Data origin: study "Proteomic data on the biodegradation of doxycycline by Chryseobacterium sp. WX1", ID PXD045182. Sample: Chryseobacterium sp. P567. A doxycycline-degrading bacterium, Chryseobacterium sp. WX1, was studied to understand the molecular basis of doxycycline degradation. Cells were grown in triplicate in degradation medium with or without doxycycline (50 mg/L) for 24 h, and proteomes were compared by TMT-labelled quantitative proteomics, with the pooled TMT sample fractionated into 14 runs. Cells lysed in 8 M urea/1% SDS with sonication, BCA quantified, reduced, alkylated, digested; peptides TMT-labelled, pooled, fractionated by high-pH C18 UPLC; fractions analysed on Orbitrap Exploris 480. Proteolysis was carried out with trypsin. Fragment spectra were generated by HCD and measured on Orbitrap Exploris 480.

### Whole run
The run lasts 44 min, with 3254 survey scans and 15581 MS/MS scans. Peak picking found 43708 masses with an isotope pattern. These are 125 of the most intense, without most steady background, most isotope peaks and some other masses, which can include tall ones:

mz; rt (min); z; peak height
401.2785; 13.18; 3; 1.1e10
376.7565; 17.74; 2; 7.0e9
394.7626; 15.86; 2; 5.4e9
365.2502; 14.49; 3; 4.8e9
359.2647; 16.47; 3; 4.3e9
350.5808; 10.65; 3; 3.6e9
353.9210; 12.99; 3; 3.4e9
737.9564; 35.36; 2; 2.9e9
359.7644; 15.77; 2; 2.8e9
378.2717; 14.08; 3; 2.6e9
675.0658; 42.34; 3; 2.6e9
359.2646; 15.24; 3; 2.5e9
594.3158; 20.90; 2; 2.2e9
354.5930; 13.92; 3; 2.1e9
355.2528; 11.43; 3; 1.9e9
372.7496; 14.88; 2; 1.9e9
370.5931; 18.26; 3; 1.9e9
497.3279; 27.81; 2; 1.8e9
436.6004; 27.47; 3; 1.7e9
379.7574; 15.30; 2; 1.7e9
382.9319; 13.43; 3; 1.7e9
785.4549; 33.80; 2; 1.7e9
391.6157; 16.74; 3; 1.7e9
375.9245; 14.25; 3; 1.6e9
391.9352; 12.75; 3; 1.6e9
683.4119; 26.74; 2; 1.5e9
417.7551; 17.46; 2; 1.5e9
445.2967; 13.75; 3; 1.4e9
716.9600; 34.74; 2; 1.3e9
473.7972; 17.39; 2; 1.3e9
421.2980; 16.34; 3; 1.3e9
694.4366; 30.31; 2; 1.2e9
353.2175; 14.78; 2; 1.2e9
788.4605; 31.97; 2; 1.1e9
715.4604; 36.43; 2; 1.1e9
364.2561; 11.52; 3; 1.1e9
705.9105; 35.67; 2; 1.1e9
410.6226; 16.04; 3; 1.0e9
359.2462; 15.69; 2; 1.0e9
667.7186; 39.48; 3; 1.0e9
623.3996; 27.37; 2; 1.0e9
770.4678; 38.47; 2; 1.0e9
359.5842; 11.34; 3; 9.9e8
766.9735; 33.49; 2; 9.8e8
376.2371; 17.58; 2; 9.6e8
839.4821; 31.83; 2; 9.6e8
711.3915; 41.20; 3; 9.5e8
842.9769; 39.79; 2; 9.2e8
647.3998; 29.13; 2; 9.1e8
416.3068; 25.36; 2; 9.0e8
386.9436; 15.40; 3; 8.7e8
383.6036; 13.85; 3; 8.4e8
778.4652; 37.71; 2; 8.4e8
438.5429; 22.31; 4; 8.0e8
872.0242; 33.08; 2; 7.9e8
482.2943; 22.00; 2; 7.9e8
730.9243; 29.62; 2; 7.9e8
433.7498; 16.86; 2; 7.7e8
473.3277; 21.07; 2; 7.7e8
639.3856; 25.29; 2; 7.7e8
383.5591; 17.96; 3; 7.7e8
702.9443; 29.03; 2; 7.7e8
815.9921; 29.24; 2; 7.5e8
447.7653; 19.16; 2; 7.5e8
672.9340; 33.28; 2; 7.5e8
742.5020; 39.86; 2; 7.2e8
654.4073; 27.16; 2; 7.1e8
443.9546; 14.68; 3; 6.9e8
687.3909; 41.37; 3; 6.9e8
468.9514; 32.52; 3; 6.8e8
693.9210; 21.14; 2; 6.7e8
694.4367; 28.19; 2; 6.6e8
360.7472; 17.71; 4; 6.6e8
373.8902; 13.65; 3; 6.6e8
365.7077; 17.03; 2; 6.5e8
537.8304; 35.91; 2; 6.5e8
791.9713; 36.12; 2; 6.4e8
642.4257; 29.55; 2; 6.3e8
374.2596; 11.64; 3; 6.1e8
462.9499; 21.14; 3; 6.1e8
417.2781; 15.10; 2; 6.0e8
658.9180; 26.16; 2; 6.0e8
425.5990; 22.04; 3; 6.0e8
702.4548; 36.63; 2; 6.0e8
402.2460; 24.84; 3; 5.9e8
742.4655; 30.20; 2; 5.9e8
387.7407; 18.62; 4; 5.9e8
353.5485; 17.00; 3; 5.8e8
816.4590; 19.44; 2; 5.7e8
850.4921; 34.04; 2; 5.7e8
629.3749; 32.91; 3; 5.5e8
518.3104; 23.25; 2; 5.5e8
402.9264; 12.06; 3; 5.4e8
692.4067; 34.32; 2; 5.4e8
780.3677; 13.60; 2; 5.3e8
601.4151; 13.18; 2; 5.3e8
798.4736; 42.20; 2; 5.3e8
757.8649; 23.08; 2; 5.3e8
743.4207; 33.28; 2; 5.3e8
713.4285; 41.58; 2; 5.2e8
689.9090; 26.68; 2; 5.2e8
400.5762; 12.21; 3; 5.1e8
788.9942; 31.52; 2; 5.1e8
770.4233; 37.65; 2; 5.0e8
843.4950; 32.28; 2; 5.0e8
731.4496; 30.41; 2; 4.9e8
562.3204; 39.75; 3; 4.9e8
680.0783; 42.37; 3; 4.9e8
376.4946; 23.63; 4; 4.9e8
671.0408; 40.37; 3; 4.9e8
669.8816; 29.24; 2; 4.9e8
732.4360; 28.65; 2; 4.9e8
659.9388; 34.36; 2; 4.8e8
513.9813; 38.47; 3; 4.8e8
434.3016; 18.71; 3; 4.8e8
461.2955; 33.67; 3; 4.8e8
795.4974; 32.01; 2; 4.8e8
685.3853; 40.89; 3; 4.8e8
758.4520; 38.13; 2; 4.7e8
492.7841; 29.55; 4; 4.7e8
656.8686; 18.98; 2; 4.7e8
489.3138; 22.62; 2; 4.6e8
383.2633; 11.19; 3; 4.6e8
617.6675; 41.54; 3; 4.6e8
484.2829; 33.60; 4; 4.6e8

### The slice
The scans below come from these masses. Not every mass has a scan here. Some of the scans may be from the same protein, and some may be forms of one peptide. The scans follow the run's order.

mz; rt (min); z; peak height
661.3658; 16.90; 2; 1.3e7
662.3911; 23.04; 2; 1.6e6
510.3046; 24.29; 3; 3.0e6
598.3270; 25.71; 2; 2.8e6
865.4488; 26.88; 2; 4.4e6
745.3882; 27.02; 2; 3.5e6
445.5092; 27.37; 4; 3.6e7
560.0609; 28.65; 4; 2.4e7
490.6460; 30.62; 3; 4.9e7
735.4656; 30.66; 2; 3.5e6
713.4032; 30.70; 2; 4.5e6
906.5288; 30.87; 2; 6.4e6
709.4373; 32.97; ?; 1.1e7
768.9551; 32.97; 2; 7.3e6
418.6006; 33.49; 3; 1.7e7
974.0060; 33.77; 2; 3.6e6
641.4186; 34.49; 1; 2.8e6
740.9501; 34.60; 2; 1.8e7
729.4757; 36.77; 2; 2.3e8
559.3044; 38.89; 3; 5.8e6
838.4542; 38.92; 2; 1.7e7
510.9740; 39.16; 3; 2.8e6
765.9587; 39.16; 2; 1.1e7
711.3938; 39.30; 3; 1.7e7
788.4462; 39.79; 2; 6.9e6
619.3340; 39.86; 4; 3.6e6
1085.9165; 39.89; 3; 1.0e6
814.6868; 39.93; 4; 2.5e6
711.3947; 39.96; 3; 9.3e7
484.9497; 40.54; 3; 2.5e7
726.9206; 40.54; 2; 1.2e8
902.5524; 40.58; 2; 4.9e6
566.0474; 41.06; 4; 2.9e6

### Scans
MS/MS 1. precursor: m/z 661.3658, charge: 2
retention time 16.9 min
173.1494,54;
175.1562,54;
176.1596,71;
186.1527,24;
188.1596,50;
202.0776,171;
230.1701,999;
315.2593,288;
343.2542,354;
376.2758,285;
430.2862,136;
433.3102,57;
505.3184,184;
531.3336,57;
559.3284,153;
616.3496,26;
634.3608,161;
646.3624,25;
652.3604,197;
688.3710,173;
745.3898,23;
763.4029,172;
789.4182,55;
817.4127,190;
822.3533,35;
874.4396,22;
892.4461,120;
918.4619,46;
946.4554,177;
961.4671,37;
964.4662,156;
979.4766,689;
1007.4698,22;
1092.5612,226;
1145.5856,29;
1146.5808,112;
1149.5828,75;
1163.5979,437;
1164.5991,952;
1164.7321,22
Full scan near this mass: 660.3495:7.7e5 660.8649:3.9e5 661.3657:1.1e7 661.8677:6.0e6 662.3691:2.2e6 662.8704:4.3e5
Suggested sequence: (+229.16)-ISEEEEK(+229.16) (confidence 99%)
From: HD domain-containing protein (EU348_04965, A0A411DJJ5, Chryseobacterium indologenes)
Matched peaks:
230.1701,cleaved tag
979.4766,y6
343.2542,b1
315.2593,a1
376.2758,y1
652.3604,precursor-H2O^2+
817.4127,b5
505.3184,y2
946.4554,b6
688.3710,b4
763.4029,y4
634.3608,y3
559.3284,b3
430.2862,b2
892.4461,y5
531.3336,a3
789.4182,a5
918.4619,a6
961.4671,y6-H2O
616.3496,y3-H2O
745.3898,y4-H2O
874.4396,y5-H2O

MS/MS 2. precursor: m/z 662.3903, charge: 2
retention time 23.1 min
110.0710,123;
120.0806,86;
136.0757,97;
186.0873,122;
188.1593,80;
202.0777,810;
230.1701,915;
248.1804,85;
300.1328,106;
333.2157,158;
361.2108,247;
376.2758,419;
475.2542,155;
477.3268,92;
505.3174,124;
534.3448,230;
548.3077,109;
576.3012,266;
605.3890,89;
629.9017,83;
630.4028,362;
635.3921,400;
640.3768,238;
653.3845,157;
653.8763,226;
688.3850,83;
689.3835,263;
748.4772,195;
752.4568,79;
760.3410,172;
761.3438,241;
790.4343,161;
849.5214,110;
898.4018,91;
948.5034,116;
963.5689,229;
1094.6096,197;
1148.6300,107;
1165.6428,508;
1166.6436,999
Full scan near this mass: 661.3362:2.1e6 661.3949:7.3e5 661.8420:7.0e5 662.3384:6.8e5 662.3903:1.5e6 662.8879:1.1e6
Suggested sequence: (+229.16)-MNTLTGTK(+229.16) (confidence 99%)
From: Xylose isomerase (xylA, A0A411DSX0, Chryseobacterium indologenes)
Matched peaks:
230.1701,cleaved tag
376.2758,y1
635.3921,y4
576.3012,b3
689.3835,b4
361.2108,b1
534.3448,y3
963.5689,y7
653.8763,precursor-NH3^2+
748.4772,y5
790.4343,b5
333.2157,a1
653.3845,precursor-H2O^2+
475.2542,b2
948.5034,b7
849.5214,y6
548.3077,a3
477.3268,y2

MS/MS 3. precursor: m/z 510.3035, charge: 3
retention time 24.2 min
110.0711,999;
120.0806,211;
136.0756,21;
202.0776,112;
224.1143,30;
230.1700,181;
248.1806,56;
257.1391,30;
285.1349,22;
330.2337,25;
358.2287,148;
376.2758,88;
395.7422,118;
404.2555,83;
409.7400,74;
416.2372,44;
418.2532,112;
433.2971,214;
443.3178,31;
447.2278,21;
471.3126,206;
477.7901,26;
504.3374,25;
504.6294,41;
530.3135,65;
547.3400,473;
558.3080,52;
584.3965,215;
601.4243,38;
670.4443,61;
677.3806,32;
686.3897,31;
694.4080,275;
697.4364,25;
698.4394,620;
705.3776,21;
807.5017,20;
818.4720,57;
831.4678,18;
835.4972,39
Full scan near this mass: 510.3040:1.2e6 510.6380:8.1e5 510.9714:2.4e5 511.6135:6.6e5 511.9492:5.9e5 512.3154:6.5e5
Suggested sequence: (+229.16)-QILNHFNGK(+229.16) (confidence 99%)
From: Response regulator transcription factor (EU348_18570, A0A411DRS7, Chryseobacterium indologenes)
Matched peaks:
110.0711,immonium H
698.4394,b4
547.3400,y3
694.4080,y4
584.3965,b3
433.2971,y2
120.0806,immonium F
471.3126,b2
230.1700,cleaved tag
358.2287,b1
418.2532,b5^2+
376.2758,y1
409.7400,b5-NH3^2+
530.3135,y3-NH3
670.4443,a4
818.4720,b5-NH3
416.2372,y5^2+
504.6294,precursor-NH3^3+
835.4972,b5
677.3806,y4-NH3
443.3178,a2
257.1391,internal HF-CO
330.2337,a1
285.1349,internal HF
807.5017,a5
831.4678,y5

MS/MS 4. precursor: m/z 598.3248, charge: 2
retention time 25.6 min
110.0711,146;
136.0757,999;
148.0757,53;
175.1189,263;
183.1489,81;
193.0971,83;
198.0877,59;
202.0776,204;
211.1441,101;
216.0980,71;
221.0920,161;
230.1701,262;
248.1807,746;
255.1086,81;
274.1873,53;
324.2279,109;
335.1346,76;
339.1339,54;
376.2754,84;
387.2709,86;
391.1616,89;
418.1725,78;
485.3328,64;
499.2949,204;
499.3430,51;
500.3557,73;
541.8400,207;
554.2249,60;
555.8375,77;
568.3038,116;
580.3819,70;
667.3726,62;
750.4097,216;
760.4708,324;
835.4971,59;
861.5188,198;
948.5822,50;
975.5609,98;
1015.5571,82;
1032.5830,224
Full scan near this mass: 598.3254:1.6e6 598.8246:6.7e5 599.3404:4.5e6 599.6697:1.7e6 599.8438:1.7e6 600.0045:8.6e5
Suggested sequence: YGNTYPILVR (confidence 99%)
From: Diaminopimelate decarboxylase (lysA, A0A411DP86, Chryseobacterium indologenes)
Matched peaks:
136.0757,immonium Y
760.4708,y6
175.1189,y1
1032.5830,y9
861.5188,y7
221.0920,b2
324.2279,internal PIL
211.1441,internal PI
975.5609,y8
387.2709,y3
193.0971,a2
1015.5571,y9-NH3
183.1489,internal PI-CO
418.1725,b4-H2O
335.1346,b3
500.3557,y4
216.0980,internal NT
580.3819,y5-NH3
198.0877,internal NT-H2O
274.1873,y2

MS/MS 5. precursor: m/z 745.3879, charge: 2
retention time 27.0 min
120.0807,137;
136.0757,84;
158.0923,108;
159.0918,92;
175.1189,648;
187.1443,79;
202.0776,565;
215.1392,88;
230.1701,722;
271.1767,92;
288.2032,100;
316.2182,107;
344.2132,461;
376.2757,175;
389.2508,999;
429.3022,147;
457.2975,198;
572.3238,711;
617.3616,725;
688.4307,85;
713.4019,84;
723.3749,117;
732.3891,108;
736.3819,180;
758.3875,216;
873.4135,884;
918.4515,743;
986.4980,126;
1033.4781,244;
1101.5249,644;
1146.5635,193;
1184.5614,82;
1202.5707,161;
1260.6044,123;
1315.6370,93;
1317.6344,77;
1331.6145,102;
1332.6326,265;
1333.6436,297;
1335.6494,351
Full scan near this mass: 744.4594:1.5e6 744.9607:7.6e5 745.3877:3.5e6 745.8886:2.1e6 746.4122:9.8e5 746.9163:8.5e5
Suggested sequence: (+229.16)-NIDGEDLDTLR (confidence 99%)
From: S9 family peptidase (EU348_06390, A0A411DKF9, Chryseobacterium indologenes)
Matched peaks:
389.2508,y3
873.4135,b6
918.4515,y8
617.3616,y5
230.1701,cleaved tag
572.3238,b3
175.1189,y1
1101.5249,b8
344.2132,b1
1033.4781,y9
758.3875,b5
457.2975,b2
1146.5635,y10
736.3819,precursor-H2O^2+
1202.5707,b9
429.3022,a2
986.4980,b7
158.0923,y1-NH3
732.3891,y6
316.2182,a1
288.2032,y2
271.1767,y2-NH3
215.1392,internal TL
1184.5614,b9-H2O
187.1443,internal TL-CO

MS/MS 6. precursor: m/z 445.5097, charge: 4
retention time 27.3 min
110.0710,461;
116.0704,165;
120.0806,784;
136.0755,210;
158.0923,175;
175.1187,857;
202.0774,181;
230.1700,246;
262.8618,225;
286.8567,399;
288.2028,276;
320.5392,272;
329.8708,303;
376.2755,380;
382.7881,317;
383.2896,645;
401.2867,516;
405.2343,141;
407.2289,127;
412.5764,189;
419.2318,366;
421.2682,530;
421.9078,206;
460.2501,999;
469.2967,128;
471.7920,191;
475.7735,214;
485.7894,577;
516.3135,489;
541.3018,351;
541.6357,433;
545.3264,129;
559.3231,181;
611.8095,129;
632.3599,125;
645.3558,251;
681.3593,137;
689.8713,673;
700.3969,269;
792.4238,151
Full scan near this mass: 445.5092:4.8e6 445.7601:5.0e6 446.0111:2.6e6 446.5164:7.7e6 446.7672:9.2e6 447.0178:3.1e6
Suggested sequence: (+229.16)-K(+229.16)RDEFEDLLR (confidence 99%)
From: Diaminopimelate decarboxylase (lysA, A0A411DP86, Chryseobacterium indologenes)
Matched peaks:
460.2501,b7^3+
175.1187,y1
120.0806,immonium F
689.8713,b7^2+
485.7894,b4-NH3^2+
421.2682,b3-NH3^2+
401.2867,y3
516.3135,y4
286.8567,b3^3+
329.8708,b4^3+
288.2028,y2
645.3558,y5
230.1700,cleaved tag
421.9078,b6^3+
559.3231,b5-NH3^2+
158.0923,y1-NH3
792.4238,y6
681.3593,b7-NH3^2+
632.3599,b6^2+

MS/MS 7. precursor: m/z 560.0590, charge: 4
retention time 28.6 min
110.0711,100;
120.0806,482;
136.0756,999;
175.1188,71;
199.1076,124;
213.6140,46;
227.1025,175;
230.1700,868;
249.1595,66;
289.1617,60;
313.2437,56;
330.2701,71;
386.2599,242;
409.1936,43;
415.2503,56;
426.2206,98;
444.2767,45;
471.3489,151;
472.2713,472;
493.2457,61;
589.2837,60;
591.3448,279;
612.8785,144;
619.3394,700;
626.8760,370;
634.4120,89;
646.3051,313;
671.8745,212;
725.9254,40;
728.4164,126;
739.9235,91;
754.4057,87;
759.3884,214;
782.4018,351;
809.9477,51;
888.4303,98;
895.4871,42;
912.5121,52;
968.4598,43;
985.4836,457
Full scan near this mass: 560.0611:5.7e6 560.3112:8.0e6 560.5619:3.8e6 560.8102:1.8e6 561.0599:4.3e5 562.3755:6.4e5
Suggested sequence: (+229.16)-AGGGFYLK(+229.16)PEIGYHNR (confidence 99%)
From: Outer membrane protein beta-barrel domain-containing protein (EU348_16210, A0A411DQN4, Chryseobacterium indologenes)
Matched peaks:
136.0756,immonium Y
230.1700,cleaved tag
619.3394,b5
120.0806,immonium F
472.2713,b4
985.4836,y8
626.8760,b8^2+
782.4018,b6
646.3051,y5
591.3448,a5
759.3884,y6
671.8745,y9^2+
227.1025,internal PE
471.3489,internal LK(+229.16)
728.4164,y10^2+
199.1076,internal PE-CO
110.0711,immonium H
426.2206,y3
888.4303,y7
739.9235,b10^2+
634.4120,internal YLK(+229.16)
754.4057,a6
175.1188,y1
493.2457,y8^2+
589.2837,y4
289.1617,y2
415.2503,b3
809.9477,y11^2+
213.6140,y3^2+
444.2767,a4
968.4598,y8-NH3
409.1936,y3-NH3
895.4871,b7

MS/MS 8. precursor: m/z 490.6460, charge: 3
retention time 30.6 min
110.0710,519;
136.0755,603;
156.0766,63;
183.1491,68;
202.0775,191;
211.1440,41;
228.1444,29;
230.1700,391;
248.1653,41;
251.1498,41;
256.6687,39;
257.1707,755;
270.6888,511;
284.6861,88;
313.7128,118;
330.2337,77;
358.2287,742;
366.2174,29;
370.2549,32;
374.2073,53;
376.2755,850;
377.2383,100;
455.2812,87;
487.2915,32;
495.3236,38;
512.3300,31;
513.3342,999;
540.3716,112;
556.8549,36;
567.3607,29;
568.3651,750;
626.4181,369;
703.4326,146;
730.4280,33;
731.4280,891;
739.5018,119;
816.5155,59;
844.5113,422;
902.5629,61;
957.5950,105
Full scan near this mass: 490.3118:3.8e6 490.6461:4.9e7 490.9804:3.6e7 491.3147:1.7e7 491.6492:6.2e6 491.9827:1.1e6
Suggested sequence: (+229.16)-QPIYLLHK(+229.16) (confidence 99%)
From: HD domain-containing protein (EU348_04965, A0A411DJJ5, Chryseobacterium indologenes)
Matched peaks:
513.3342,y2
731.4280,b4
376.2755,y1
257.1707,y2^2+
568.3651,b3
358.2287,b1
136.0755,immonium Y
110.0710,immonium H
844.5113,b5
230.1700,cleaved tag
626.4181,y3
703.4326,a4
739.5018,y4
313.7128,y3^2+
540.3716,a3
957.5950,b6
455.2812,b2
330.2337,a1
183.1491,internal PI-CO
902.5629,y5
816.5155,a5
374.2073,internal PIY
211.1440,internal PI
251.1498,internal LH
495.3236,y2-H2O
556.8549,y7^2+
487.2915,internal PIYL
370.2549,y4^2+

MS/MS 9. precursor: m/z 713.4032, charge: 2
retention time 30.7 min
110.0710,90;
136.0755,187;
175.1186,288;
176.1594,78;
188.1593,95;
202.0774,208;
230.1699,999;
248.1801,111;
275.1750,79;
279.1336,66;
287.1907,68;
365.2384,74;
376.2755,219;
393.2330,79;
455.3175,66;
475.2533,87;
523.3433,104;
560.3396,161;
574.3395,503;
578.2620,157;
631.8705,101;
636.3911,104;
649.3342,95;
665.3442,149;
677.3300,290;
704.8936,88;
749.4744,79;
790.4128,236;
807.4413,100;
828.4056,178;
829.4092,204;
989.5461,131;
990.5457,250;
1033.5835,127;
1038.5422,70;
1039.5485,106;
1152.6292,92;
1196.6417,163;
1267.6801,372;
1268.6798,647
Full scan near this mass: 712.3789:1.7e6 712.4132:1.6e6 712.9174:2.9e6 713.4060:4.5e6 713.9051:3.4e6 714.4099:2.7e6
Suggested sequence: (+229.16)-YGN(+0.98)TYPILVR (confidence 65%); something else (confidence 35%)
From: Diaminopimelate decarboxylase (lysA, A0A411DP86, Chryseobacterium indologenes), if the peptide is right
Matched peaks:
175.1186,y1
829.4092,b5
136.0755,immonium Y
1033.5835,y9
1039.5485,b7
1152.6292,b8
704.8936,precursor-NH3^2+
393.2330,b1
365.2384,a1

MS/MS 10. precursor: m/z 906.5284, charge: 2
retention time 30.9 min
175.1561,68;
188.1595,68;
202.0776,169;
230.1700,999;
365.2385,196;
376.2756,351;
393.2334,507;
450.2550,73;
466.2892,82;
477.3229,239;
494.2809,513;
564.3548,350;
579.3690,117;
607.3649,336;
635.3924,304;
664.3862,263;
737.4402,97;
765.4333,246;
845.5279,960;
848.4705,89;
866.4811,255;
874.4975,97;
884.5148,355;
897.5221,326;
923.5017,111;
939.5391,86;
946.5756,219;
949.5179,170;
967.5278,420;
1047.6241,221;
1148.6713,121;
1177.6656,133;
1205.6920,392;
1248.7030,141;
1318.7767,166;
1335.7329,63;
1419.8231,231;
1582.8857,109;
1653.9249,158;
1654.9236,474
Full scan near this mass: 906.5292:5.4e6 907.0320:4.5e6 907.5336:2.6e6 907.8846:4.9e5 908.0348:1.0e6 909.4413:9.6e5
Suggested sequence: (+229.16)-YTLGTTTPLASTK(+229.16) (confidence 99%)
From: Glutamine cyclotransferase (EU348_03015, A0A411DII5, Chryseobacterium indologenes)
Matched peaks:
230.1700,cleaved tag
845.5279,y6
494.2809,b2
393.2334,b1
967.5278,b7
1205.6920,y10
376.2756,y1
564.3548,y3
607.3649,b3
897.5221,precursor-H2O^2+
635.3924,y4
664.3862,b4
866.4811,b6
765.4333,b5
477.3229,y2
1419.8231,y12
1047.6241,y8
946.5756,y7
365.2385,a1
949.5179,b7-H2O
1318.7767,y11
1248.7030,b10
1177.6656,b9
1148.6713,y9
579.3690,a3
737.4402,a5
848.4705,b6-H2O
939.5391,a7
466.2892,a2
1335.7329,b11

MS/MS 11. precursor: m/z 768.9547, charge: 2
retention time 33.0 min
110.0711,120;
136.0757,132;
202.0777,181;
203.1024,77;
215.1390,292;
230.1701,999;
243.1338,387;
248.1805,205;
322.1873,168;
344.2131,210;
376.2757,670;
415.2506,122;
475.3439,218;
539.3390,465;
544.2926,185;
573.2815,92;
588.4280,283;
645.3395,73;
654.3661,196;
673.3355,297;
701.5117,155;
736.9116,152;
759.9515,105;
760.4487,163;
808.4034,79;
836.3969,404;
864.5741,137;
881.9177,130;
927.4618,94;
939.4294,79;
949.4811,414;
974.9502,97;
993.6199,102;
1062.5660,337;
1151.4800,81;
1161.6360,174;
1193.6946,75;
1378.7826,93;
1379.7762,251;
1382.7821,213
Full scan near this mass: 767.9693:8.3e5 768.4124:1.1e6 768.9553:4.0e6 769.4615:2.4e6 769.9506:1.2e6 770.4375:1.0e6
Suggested sequence: (+229.16)-NAEEYILVK(+229.16) (confidence 99%)
From: a variant or close relative of S9 family peptidase (EU348_06390, A0A411DKF9, Chryseobacterium indologenes)
Matched peaks:
230.1701,cleaved tag
376.2757,y1
949.4811,b6
836.3969,b5
1062.5660,b7
673.3355,b4
588.4280,y3
475.3439,y2
344.2131,b1
544.2926,b3
1161.6360,b8
760.4487,precursor-NH3^2+
701.5117,y4
864.5741,y5
136.0757,immonium Y
415.2506,b2
759.9515,precursor-H2O^2+
993.6199,y6
808.4034,a5
1193.6946,y8
645.3395,a4

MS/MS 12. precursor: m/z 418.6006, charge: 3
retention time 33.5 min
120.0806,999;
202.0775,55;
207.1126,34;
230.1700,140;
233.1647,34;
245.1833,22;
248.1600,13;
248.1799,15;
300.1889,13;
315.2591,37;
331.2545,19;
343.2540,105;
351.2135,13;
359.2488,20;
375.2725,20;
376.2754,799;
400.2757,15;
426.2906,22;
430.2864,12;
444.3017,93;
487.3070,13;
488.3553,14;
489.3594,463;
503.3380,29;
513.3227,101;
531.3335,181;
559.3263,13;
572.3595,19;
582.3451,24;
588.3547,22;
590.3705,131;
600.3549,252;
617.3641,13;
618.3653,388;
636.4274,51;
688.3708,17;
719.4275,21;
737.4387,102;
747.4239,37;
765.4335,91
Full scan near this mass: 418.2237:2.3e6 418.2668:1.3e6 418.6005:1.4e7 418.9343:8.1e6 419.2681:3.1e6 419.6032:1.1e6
Suggested sequence: (+229.16)-LTSSFLK(+229.16) (confidence 95%)
From: Diaminopimelate decarboxylase (lysA, A0A411DP86, Chryseobacterium indologenes)
Matched peaks:
120.0806,immonium F
376.2754,y1
489.3594,y2
618.3653,b4
600.3549,b4-H2O
531.3335,b3
230.1700,cleaved tag
590.3705,a4
343.2540,b1
737.4387,a5
513.3227,b3-H2O
444.3017,b2
765.4335,b5
636.4274,y3
315.2591,a1
747.4239,b5-H2O
503.3380,a3
245.1833,y2^2+
426.2906,b2-H2O
359.2488,y1-NH3

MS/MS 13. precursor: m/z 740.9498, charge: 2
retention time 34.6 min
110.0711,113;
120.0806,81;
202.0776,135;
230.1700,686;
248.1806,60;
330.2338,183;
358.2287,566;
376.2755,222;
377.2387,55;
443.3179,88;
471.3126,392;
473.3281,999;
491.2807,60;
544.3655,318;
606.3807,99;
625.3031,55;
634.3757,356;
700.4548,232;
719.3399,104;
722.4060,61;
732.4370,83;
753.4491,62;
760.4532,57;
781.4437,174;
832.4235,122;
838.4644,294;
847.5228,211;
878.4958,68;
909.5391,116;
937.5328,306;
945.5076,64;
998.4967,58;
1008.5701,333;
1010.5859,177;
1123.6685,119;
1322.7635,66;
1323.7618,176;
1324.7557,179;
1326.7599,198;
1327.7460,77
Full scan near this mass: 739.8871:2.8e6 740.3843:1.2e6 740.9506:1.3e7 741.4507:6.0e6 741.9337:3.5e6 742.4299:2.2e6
Suggested sequence: (+229.16)-QLYFGVAPK(+229.16) (confidence 99%)
From: S9 family peptidase (EU348_06390, A0A411DKF9, Chryseobacterium indologenes)
Matched peaks:
473.3281,y2
230.1700,cleaved tag
358.2287,b1
471.3126,b2
634.3757,b3
1008.5701,b7
544.3655,y3
937.5328,b6
838.4644,b5
700.4548,y5
376.2755,y1
847.5228,y6
330.2338,a1
1010.5859,y7
781.4437,b4
1123.6685,y8
909.5391,a6
606.3807,a3
443.3179,a2
732.4370,precursor-NH3^2+
120.0806,immonium F
753.4491,a4

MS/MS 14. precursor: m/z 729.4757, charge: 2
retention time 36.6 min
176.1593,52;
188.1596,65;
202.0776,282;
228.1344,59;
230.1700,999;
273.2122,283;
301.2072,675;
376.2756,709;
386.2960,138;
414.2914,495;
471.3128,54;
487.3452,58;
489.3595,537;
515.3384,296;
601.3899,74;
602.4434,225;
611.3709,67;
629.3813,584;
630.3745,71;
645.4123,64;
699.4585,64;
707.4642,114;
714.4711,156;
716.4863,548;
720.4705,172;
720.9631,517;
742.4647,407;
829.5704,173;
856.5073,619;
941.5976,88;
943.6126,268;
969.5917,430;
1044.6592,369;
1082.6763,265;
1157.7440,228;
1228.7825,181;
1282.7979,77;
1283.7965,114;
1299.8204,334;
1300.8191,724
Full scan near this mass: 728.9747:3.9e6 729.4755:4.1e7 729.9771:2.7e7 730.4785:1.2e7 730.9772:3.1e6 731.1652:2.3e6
Suggested sequence: (+229.16)-ALTNINILK(+229.16) (confidence 99%)
From: Diaminopimelate decarboxylase (lysA, A0A411DP86, Chryseobacterium indologenes)
Matched peaks:
230.1700,cleaved tag
376.2756,y1
301.2072,b1
856.5073,b6
629.3813,b4
716.4863,y4
489.3595,y2
720.9631,precursor-NH3^2+
414.2914,b2
969.5917,b7
742.4647,b5
1044.6592,y7
515.3384,b3
273.2122,a1
943.6126,y6
1082.6763,b8
1157.7440,y8
602.4434,y3
829.5704,y5
720.4705,precursor-H2O^2+
714.4711,a5
386.2960,a2
941.5976,a7
601.3899,a4
611.3709,b4-H2O
699.4585,y4-NH3
228.1344,internal NI
487.3452,a3

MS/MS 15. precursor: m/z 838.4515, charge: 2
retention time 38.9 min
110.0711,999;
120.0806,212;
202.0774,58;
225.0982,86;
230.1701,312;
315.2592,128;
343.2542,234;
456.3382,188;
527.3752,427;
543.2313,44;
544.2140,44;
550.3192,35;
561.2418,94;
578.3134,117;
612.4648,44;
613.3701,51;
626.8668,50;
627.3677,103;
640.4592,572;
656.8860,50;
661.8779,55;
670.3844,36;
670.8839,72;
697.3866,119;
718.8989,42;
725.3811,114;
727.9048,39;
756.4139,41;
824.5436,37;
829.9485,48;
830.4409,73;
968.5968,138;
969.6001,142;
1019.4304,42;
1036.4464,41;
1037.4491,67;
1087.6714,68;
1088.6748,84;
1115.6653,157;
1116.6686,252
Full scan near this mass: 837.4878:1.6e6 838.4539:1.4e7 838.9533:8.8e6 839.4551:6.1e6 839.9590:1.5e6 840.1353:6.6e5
Suggested sequence: (+229.16)-IIALPSSGFHSNGF (confidence 99%)
From: Phosphoribosylformylglycinamidine cyclo-ligase (purM, A0AAJ1VJZ6, Chryseobacterium gambrini)
Matched peaks:
110.0711,immonium H
640.4592,b4
527.3752,b3
230.1701,cleaved tag
343.2542,b1
120.0806,immonium F
456.3382,b2
1115.6653,b9
969.6001,b8 M+1
968.5968,b8
315.2592,a1
561.2418,y5
225.0982,internal HS
1088.6748,a9 M+1
1087.6714,a9
626.8668,b10^2+
544.2140,y5-NH3
612.4648,a4
543.2313,y5-H2O
1019.4304,y10-NH3
1036.4464,y10
824.5436,b6
670.3844,b11^2+

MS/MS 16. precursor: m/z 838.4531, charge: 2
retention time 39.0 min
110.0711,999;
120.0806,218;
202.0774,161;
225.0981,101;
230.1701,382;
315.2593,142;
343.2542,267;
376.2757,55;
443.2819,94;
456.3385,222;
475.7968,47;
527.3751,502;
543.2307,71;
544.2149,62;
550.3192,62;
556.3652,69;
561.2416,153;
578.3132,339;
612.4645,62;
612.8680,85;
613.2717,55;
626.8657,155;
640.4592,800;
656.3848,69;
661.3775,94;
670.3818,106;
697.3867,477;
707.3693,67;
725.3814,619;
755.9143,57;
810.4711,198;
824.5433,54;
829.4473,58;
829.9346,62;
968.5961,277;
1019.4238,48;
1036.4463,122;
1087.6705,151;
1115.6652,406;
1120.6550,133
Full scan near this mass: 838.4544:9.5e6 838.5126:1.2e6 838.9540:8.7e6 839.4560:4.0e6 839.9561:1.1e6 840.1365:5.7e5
Same precursor as scan 15 and at about the same time. Recurring here: that scan's b4, b6, b8, b9, b10^2+, b11^2+, y5 and y10.
Suggested sequence: (+229.16)-IIALPSSGFHSNGF (confidence 99%)
From: Phosphoribosylformylglycinamidine cyclo-ligase (purM, A0AAJ1VJZ6, Chryseobacterium gambrini)
Matched peaks:
110.0711,immonium H
640.4592,b4
527.3751,b3
1115.6652,b9
230.1701,cleaved tag
968.5961,b8
343.2542,b1
456.3385,b2
120.0806,immonium F
626.8657,b10^2+
561.2416,y5
1087.6705,a9
315.2593,a1
1036.4463,y10
670.3818,b11^2+
225.0981,internal HS
661.3775,b11-H2O^2+
543.2307,y5-H2O
544.2149,y5-NH3
612.4645,a4
829.9346,precursor-NH3^2+
829.4473,precursor-H2O^2+
755.9143,b13^2+
613.2717,internal PSSGFH
824.5433,b6
1019.4238,y10-NH3

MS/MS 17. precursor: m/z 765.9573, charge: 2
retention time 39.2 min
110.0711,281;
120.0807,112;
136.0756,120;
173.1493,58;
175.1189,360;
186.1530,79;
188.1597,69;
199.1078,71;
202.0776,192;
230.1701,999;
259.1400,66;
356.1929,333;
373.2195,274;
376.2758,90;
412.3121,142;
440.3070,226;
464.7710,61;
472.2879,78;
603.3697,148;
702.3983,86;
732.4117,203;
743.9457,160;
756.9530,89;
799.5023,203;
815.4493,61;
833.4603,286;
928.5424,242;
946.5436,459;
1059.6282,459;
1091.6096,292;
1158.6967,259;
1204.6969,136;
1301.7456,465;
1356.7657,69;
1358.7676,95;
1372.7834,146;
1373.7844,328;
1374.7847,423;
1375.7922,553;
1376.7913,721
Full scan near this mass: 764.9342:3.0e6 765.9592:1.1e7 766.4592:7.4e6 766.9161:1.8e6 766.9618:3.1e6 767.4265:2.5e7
Suggested sequence: (+229.16)-PLYETLLVPTR (confidence 99%)
From: Phosphoribosylformylglycinamidine cyclo-ligase (purM, A0AAJ1VJZ6, Chryseobacterium gambrini)
Matched peaks:
230.1701,cleaved tag
946.5436,b6
1059.6282,b7
175.1189,y1
356.1929,y3-NH3
1091.6096,y9
833.4603,b5
373.2195,y3
1158.6967,b8
928.5424,y8
440.3070,b2
732.4117,b4
799.5023,y7
603.3697,b3
412.3121,a2
1204.6969,y10
136.0756,immonium Y
756.9530,precursor-H2O^2+
472.2879,y4
199.1078,internal PT
259.1400,y2-NH3
815.4493,b5-H2O

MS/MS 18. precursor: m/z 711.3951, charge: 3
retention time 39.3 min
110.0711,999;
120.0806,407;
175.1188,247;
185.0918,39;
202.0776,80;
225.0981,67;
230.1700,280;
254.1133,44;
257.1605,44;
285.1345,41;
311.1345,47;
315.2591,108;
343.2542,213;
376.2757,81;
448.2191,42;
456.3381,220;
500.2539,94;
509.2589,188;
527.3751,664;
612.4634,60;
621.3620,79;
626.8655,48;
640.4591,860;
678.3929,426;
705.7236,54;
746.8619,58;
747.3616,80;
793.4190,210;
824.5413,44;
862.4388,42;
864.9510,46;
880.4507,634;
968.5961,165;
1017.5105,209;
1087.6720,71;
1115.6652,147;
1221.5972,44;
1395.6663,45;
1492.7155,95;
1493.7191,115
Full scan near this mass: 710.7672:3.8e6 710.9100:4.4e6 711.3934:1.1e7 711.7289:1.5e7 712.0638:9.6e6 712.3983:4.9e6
Relative to scan 16, the neutral mass is about 456.27 Da heavier. Shared peaks include that scan's b1, b2, b3, b4, b6, b8, b9 and b10^2+. Shifted by that mass: scan 16's y5 to 1017.5105 (y9 here), y10 to 1492.7155 (y14 here).
Suggested sequence: (+229.16)-IIALPSSGFHSN(+0.98)GFSLVR (confidence 99%)
From: Phosphoribosylformylglycinamidine cyclo-ligase (purM, A0AAJ1VJZ6, Chryseobacterium gambrini)
Matched peaks:
110.0711,immonium H
640.4591,b4
527.3751,b3
880.4507,y8
678.3929,y6
120.0806,immonium F
230.1700,cleaved tag
175.1188,y1
456.3381,b2
343.2542,b1
793.4190,y7
1017.5105,y9
509.2589,y9^2+
968.5961,b8
1115.6652,b9
1493.7191,y14 M+1
315.2591,a1
1492.7155,y14
500.2539,y9-H2O^2+
747.3616,y14^2+ M+1
1087.6720,a9
225.0981,internal HS
612.4634,a4
746.8619,y14^2+
705.7236,precursor-NH3^3+
626.8655,b10^2+
1395.6663,y13
257.1605,y2-NH3
824.5413,b6
1221.5972,y11
862.4388,y8-H2O
285.1345,internal FH
185.0918,internal PS

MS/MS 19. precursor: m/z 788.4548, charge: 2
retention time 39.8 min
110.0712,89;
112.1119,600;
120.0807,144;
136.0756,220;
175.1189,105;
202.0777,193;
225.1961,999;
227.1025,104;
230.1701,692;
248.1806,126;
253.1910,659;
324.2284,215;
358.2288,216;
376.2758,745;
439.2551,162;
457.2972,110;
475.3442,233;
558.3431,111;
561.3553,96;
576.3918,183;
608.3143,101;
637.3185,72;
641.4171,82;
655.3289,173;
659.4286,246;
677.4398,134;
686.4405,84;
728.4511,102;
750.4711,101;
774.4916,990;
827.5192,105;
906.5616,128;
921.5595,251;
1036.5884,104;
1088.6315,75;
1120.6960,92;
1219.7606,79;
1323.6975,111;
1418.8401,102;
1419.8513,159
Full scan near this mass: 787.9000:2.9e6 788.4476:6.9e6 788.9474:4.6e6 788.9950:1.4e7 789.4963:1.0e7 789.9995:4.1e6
Suggested sequence: (+229.16)-NAILIVDFTNAR (confidence 90%)
From: Efflux RND transporter permease subunit (EU348_15835, A0A411DQD1, Chryseobacterium indologenes)
Matched peaks:
230.1701,cleaved tag
120.0807,immonium F
175.1189,y1
608.3143,y5
641.4171,b4

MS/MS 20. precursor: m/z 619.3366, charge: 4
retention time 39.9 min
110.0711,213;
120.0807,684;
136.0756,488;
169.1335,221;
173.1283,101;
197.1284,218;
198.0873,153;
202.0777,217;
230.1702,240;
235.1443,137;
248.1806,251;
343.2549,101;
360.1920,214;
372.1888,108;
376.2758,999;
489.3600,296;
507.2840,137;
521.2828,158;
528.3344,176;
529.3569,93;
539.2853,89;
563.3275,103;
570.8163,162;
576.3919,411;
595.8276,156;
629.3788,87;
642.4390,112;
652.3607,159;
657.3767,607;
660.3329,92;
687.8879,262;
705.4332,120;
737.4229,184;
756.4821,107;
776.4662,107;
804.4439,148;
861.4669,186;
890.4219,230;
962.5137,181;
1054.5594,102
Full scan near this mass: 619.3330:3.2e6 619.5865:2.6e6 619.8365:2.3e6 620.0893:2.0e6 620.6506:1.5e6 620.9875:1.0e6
Suggested sequence: (+229.16)-IANEFGTPVYVYDAESIK(+229.16) (confidence 99%)
From: Diaminopimelate decarboxylase (lysA, A0A411DP86, Chryseobacterium indologenes)
Matched peaks:
376.2758,y1
120.0807,immonium F
657.3767,b4
136.0756,immonium Y
576.3919,y3
489.3600,y2
230.1702,cleaved tag
169.1335,internal PV-CO
197.1284,internal PV
360.1920,internal PVY
861.4669,b6
962.5137,b7
528.3344,b3
804.4439,b5
705.4332,y4
776.4662,y5
1054.5594,y7
343.2549,b1
629.3788,a4

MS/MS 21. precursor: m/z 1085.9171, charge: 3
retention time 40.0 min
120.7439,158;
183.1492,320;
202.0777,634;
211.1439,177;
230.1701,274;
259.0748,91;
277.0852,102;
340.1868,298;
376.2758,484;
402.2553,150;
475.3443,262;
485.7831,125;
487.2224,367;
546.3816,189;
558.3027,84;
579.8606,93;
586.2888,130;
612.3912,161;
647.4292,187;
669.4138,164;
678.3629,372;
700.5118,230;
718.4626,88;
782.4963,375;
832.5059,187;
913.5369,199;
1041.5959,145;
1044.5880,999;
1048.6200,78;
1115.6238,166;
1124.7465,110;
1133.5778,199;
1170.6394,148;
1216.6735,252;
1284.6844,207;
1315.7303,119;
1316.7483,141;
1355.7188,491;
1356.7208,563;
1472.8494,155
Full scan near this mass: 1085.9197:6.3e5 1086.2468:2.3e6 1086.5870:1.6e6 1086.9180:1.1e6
Suggested sequence: (+229.16)-TAPIGIMGAENAPIEM(+15.99)VVTAPDNATAVK(+229.16) (confidence 99%)
From: Efflux RND transporter permease subunit (EU348_15835, A0A411DQD1, Chryseobacterium indologenes)
Matched peaks:
1044.5880,y8
1356.7208,b12 M+1
1355.7188,b12
376.2758,y1
782.4963,b6
487.2224,internal PIEM(+15.99)
183.1492,internal PI-CO
340.1868,internal PIE
230.1701,cleaved tag
475.3443,y2
1216.6735,y10
1284.6844,b11
913.5369,b7
546.3816,y3
647.4292,y4
832.5059,y6
211.1439,internal PI
1115.6238,y9
669.4138,b5
612.3912,b4
402.2553,b2
1170.6394,b10
1041.5959,b9
586.2888,internal PIEM(+15.99)V
1315.7303,y11
277.0852,internal EM(+15.99)
259.0748,internal EM(+15.99)-H2O
718.4626,y5

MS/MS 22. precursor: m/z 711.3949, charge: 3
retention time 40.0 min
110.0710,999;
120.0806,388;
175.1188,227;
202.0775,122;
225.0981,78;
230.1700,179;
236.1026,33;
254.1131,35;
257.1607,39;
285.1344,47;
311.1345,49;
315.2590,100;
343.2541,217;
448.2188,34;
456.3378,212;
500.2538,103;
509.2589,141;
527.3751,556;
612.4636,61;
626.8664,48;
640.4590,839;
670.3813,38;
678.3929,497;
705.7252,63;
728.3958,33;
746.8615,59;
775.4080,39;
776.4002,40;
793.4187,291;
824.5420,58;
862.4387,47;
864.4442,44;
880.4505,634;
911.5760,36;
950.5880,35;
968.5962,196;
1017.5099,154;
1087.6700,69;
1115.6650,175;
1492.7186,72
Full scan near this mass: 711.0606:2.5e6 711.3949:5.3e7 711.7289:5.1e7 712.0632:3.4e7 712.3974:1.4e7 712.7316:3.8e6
The same precursor as scan 18. Recurring here: scan 18's y1, y6, y7, y8, y9, y9^2+, y14 and y14^2+.
Suggested sequence: (+229.16)-IIALPSSGFHSN(+0.98)GFSLVR (confidence 99%)
From: Phosphoribosylformylglycinamidine cyclo-ligase (purM, A0AAJ1VJZ6, Chryseobacterium gambrini)
Matched peaks:
110.0710,immonium H
640.4590,b4
880.4505,y8
527.3751,b3
678.3929,y6
120.0806,immonium F
793.4187,y7
175.1188,y1
343.2541,b1
456.3378,b2
968.5962,b8
230.1700,cleaved tag
1115.6650,b9
1017.5099,y9
509.2589,y9^2+
500.2538,y9-H2O^2+
315.2590,a1
225.0981,internal HS
1492.7186,y14
1087.6700,a9
705.7252,precursor-NH3^3+
612.4636,a4
746.8615,y14^2+
824.5420,b6
626.8664,b10^2+
862.4387,y8-H2O
285.1344,internal FH
864.4442,b15-H2O^2+
776.4002,y7-NH3
775.4080,y7-H2O
257.1607,y2-NH3
670.3813,b11^2+
911.5760,b7
950.5880,b8-H2O

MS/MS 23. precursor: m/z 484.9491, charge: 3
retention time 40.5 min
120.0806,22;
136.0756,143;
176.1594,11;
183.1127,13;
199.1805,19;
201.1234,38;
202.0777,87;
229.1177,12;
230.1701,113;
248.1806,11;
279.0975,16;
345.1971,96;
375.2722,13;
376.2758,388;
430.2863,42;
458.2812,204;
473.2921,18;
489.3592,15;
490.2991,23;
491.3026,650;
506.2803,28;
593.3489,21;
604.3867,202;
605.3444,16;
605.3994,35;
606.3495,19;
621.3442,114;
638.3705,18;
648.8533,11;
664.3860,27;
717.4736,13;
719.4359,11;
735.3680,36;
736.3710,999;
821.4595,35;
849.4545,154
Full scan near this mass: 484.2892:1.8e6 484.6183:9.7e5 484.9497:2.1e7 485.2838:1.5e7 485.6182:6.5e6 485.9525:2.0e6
Suggested sequence: (+229.16)-DLYDLLDK(+229.16) (confidence 99%)
From: Efflux RND transporter permease subunit (EU348_15835, A0A411DQD1, Chryseobacterium indologenes)
Matched peaks:
736.3710,b4
491.3026,y2
376.2758,y1
458.2812,b2
604.3867,y3
849.4545,b5
136.0756,immonium Y
621.3442,b3
230.1701,cleaved tag
345.1971,b1
430.2863,a2
201.1234,internal DL-CO
821.4595,a5
593.3489,a3
473.2921,y2-H2O
279.0975,internal YD
717.4736,y4
229.1177,internal DL

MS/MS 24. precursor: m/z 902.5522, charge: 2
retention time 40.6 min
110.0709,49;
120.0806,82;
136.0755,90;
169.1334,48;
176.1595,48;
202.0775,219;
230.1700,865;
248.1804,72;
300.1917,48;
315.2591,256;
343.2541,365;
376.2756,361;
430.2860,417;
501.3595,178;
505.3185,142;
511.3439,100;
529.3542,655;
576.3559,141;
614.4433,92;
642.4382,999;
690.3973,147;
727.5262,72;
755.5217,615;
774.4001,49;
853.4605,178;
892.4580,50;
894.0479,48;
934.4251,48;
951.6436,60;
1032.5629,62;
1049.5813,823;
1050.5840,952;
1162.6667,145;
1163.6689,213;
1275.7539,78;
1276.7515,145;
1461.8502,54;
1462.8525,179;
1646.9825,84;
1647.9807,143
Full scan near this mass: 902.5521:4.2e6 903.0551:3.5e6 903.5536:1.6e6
Suggested sequence: (+229.16)-ISVIIPVYNAEK(+229.16) (confidence 99%)
From: Glycosyltransferase family 2 protein (EG352_16600, A0AAD0YXR3, Chryseobacterium indologenes)
Matched peaks:
642.4382,b4
1050.5840,y7 M+1
230.1700,cleaved tag
1049.5813,y7
529.3542,b3
755.5217,b5
430.2860,b2
343.2541,b1
376.2756,y1
315.2591,a1
501.3595,a3
853.4605,y5
690.3973,y4
1162.6667,y8
505.3185,y2
576.3559,y3
511.3439,b3-H2O
614.4433,a4
136.0755,immonium Y
1275.7539,y9
727.5262,a5
1032.5629,y7-NH3
951.6436,b7
1461.8502,y11
300.1917,internal SVI

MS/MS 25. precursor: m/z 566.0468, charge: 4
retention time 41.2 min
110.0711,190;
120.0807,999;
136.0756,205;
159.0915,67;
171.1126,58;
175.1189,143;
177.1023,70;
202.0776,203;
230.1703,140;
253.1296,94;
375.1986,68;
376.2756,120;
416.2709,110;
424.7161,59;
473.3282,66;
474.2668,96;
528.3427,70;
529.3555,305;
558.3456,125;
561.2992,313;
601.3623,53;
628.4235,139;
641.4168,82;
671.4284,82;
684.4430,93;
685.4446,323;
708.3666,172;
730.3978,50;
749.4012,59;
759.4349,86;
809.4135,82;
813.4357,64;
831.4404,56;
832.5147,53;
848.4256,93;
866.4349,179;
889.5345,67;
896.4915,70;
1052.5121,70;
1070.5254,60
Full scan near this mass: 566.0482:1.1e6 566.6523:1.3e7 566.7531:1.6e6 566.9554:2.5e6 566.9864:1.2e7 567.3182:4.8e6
Suggested sequence: SPNIAELFADGLHHSAAIIER (confidence 80%); something else (confidence 20%)
From: TonB-dependent receptor (EU348_05590, A0A411DJZ5, Chryseobacterium indologenes), if the peptide is right
Matched peaks:
120.0807,immonium F
110.0711,immonium H
866.4349,b17^2+
708.3666,b7-NH3
175.1189,y1
759.4349,y7
896.4915,y8
601.3623,y5

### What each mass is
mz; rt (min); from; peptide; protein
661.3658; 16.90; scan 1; (+229.16)-ISEEEEK(+229.16); HD domain-containing protein (A0A411DJJ5)
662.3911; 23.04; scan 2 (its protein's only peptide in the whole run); (+229.16)-MNTLTGTK(+229.16); xylA (rests on one peptide)
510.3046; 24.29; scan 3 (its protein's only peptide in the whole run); (+229.16)-QILNHFNGK(+229.16); Response regulator transcription factor (A0A411DRS7) (rests on one peptide)
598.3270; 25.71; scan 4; YGNTYPILVR; lysA
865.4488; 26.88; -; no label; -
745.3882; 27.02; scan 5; (+229.16)-NIDGEDLDTLR; S9 family peptidase (A0A411DKF9)
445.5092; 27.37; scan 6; (+229.16)-K(+229.16)RDEFEDLLR; lysA
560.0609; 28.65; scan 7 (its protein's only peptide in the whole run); (+229.16)-AGGGFYLK(+229.16)PEIGYHNR; Outer membrane protein beta-barrel domain-containing protein (A0A411DQN4) (rests on one peptide)
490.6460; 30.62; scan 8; (+229.16)-QPIYLLHK(+229.16); HD domain-containing protein (A0A411DJJ5)
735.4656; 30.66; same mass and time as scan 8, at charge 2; (+229.16)-QPIYLLHK(+229.16); HD domain-containing protein (A0A411DJJ5)
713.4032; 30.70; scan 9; (+229.16)-YGN(+0.98)TYPILVR (uncertain); lysA, if the peptide is right
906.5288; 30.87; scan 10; (+229.16)-YTLGTTTPLASTK(+229.16); Glutamine cyclotransferase (A0A411DII5)
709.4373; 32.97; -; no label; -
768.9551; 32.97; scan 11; (+229.16)-NAEEYILVK(+229.16); a variant or close relative of S9 family peptidase (A0A411DKF9)
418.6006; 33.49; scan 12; (+229.16)-LTSSFLK(+229.16); lysA
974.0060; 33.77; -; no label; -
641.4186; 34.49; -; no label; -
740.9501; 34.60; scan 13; (+229.16)-QLYFGVAPK(+229.16); S9 family peptidase (A0A411DKF9)
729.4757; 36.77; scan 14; (+229.16)-ALTNINILK(+229.16); lysA
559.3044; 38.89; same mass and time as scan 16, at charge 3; (+229.16)-IIALPSSGFHSNGF; purM
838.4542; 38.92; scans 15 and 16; (+229.16)-IIALPSSGFHSNGF; purM
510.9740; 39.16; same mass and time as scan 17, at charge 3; (+229.16)-PLYETLLVPTR; purM
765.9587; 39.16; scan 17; (+229.16)-PLYETLLVPTR; purM
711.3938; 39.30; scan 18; (+229.16)-IIALPSSGFHSN(+0.98)GFSLVR; purM
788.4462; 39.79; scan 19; (+229.16)-NAILIVDFTNAR; Efflux RND transporter permease subunit (A0A411DQD1)
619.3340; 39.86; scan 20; (+229.16)-IANEFGTPVYVYDAESIK(+229.16); lysA
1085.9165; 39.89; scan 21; (+229.16)-TAPIGIMGAENAPIEM(+15.99)VVTAPDNATAVK(+229.16); Efflux RND transporter permease subunit (A0A411DQD1)
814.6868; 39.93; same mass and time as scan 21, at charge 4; (+229.16)-TAPIGIMGAENAPIEM(+15.99)VVTAPDNATAVK(+229.16); Efflux RND transporter permease subunit (A0A411DQD1)
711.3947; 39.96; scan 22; (+229.16)-IIALPSSGFHSN(+0.98)GFSLVR; purM
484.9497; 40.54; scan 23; (+229.16)-DLYDLLDK(+229.16); Efflux RND transporter permease subunit (A0A411DQD1)
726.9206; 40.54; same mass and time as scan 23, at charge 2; (+229.16)-DLYDLLDK(+229.16); Efflux RND transporter permease subunit (A0A411DQD1)
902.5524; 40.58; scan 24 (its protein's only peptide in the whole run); (+229.16)-ISVIIPVYNAEK(+229.16); Glycosyltransferase family 2 protein (A0AAD0YXR3) (rests on one peptide)
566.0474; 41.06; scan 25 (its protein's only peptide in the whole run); SPNIAELFADGLHHSAAIIER (uncertain); TonB-dependent receptor (A0A411DJZ5), if the peptide is right (rests on one peptide)

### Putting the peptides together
- Scans 1 and 8: 2 peptides of HD domain-containing protein (EU348_04965, A0A411DJJ5, Chryseobacterium indologenes). These scans cover residues 80-86 and 362-369 of its 408 residues.
- Scans 4, 6, 12, 14 and 20: 5 peptides of Diaminopimelate decarboxylase (lysA, A0A411DP86, Chryseobacterium indologenes). These scans cover residues 10-27, 33-39, 49-57, 124-133 and 385-394 of its 401 residues. Scan 9 may belong here too.
- Scans 5, 11 and 13: 3 peptides of S9 family peptidase (EU348_06390, A0A411DKF9, Chryseobacterium indologenes) or of its close relatives.
- Scans 15, 16, 17, 18 and 22: 3 peptides of Phosphoribosylformylglycinamidine cyclo-ligase (purM, A0AAJ1VJZ6, Chryseobacterium gambrini). These scans cover residues 176-193 and 207-217 of its 332 residues.
- Scans 19, 21 and 23: 3 peptides of Efflux RND transporter permease subunit (EU348_15835, A0A411DQD1, Chryseobacterium indologenes). These scans cover residues 152-159, 663-690 and 935-946 of its 1062 residues.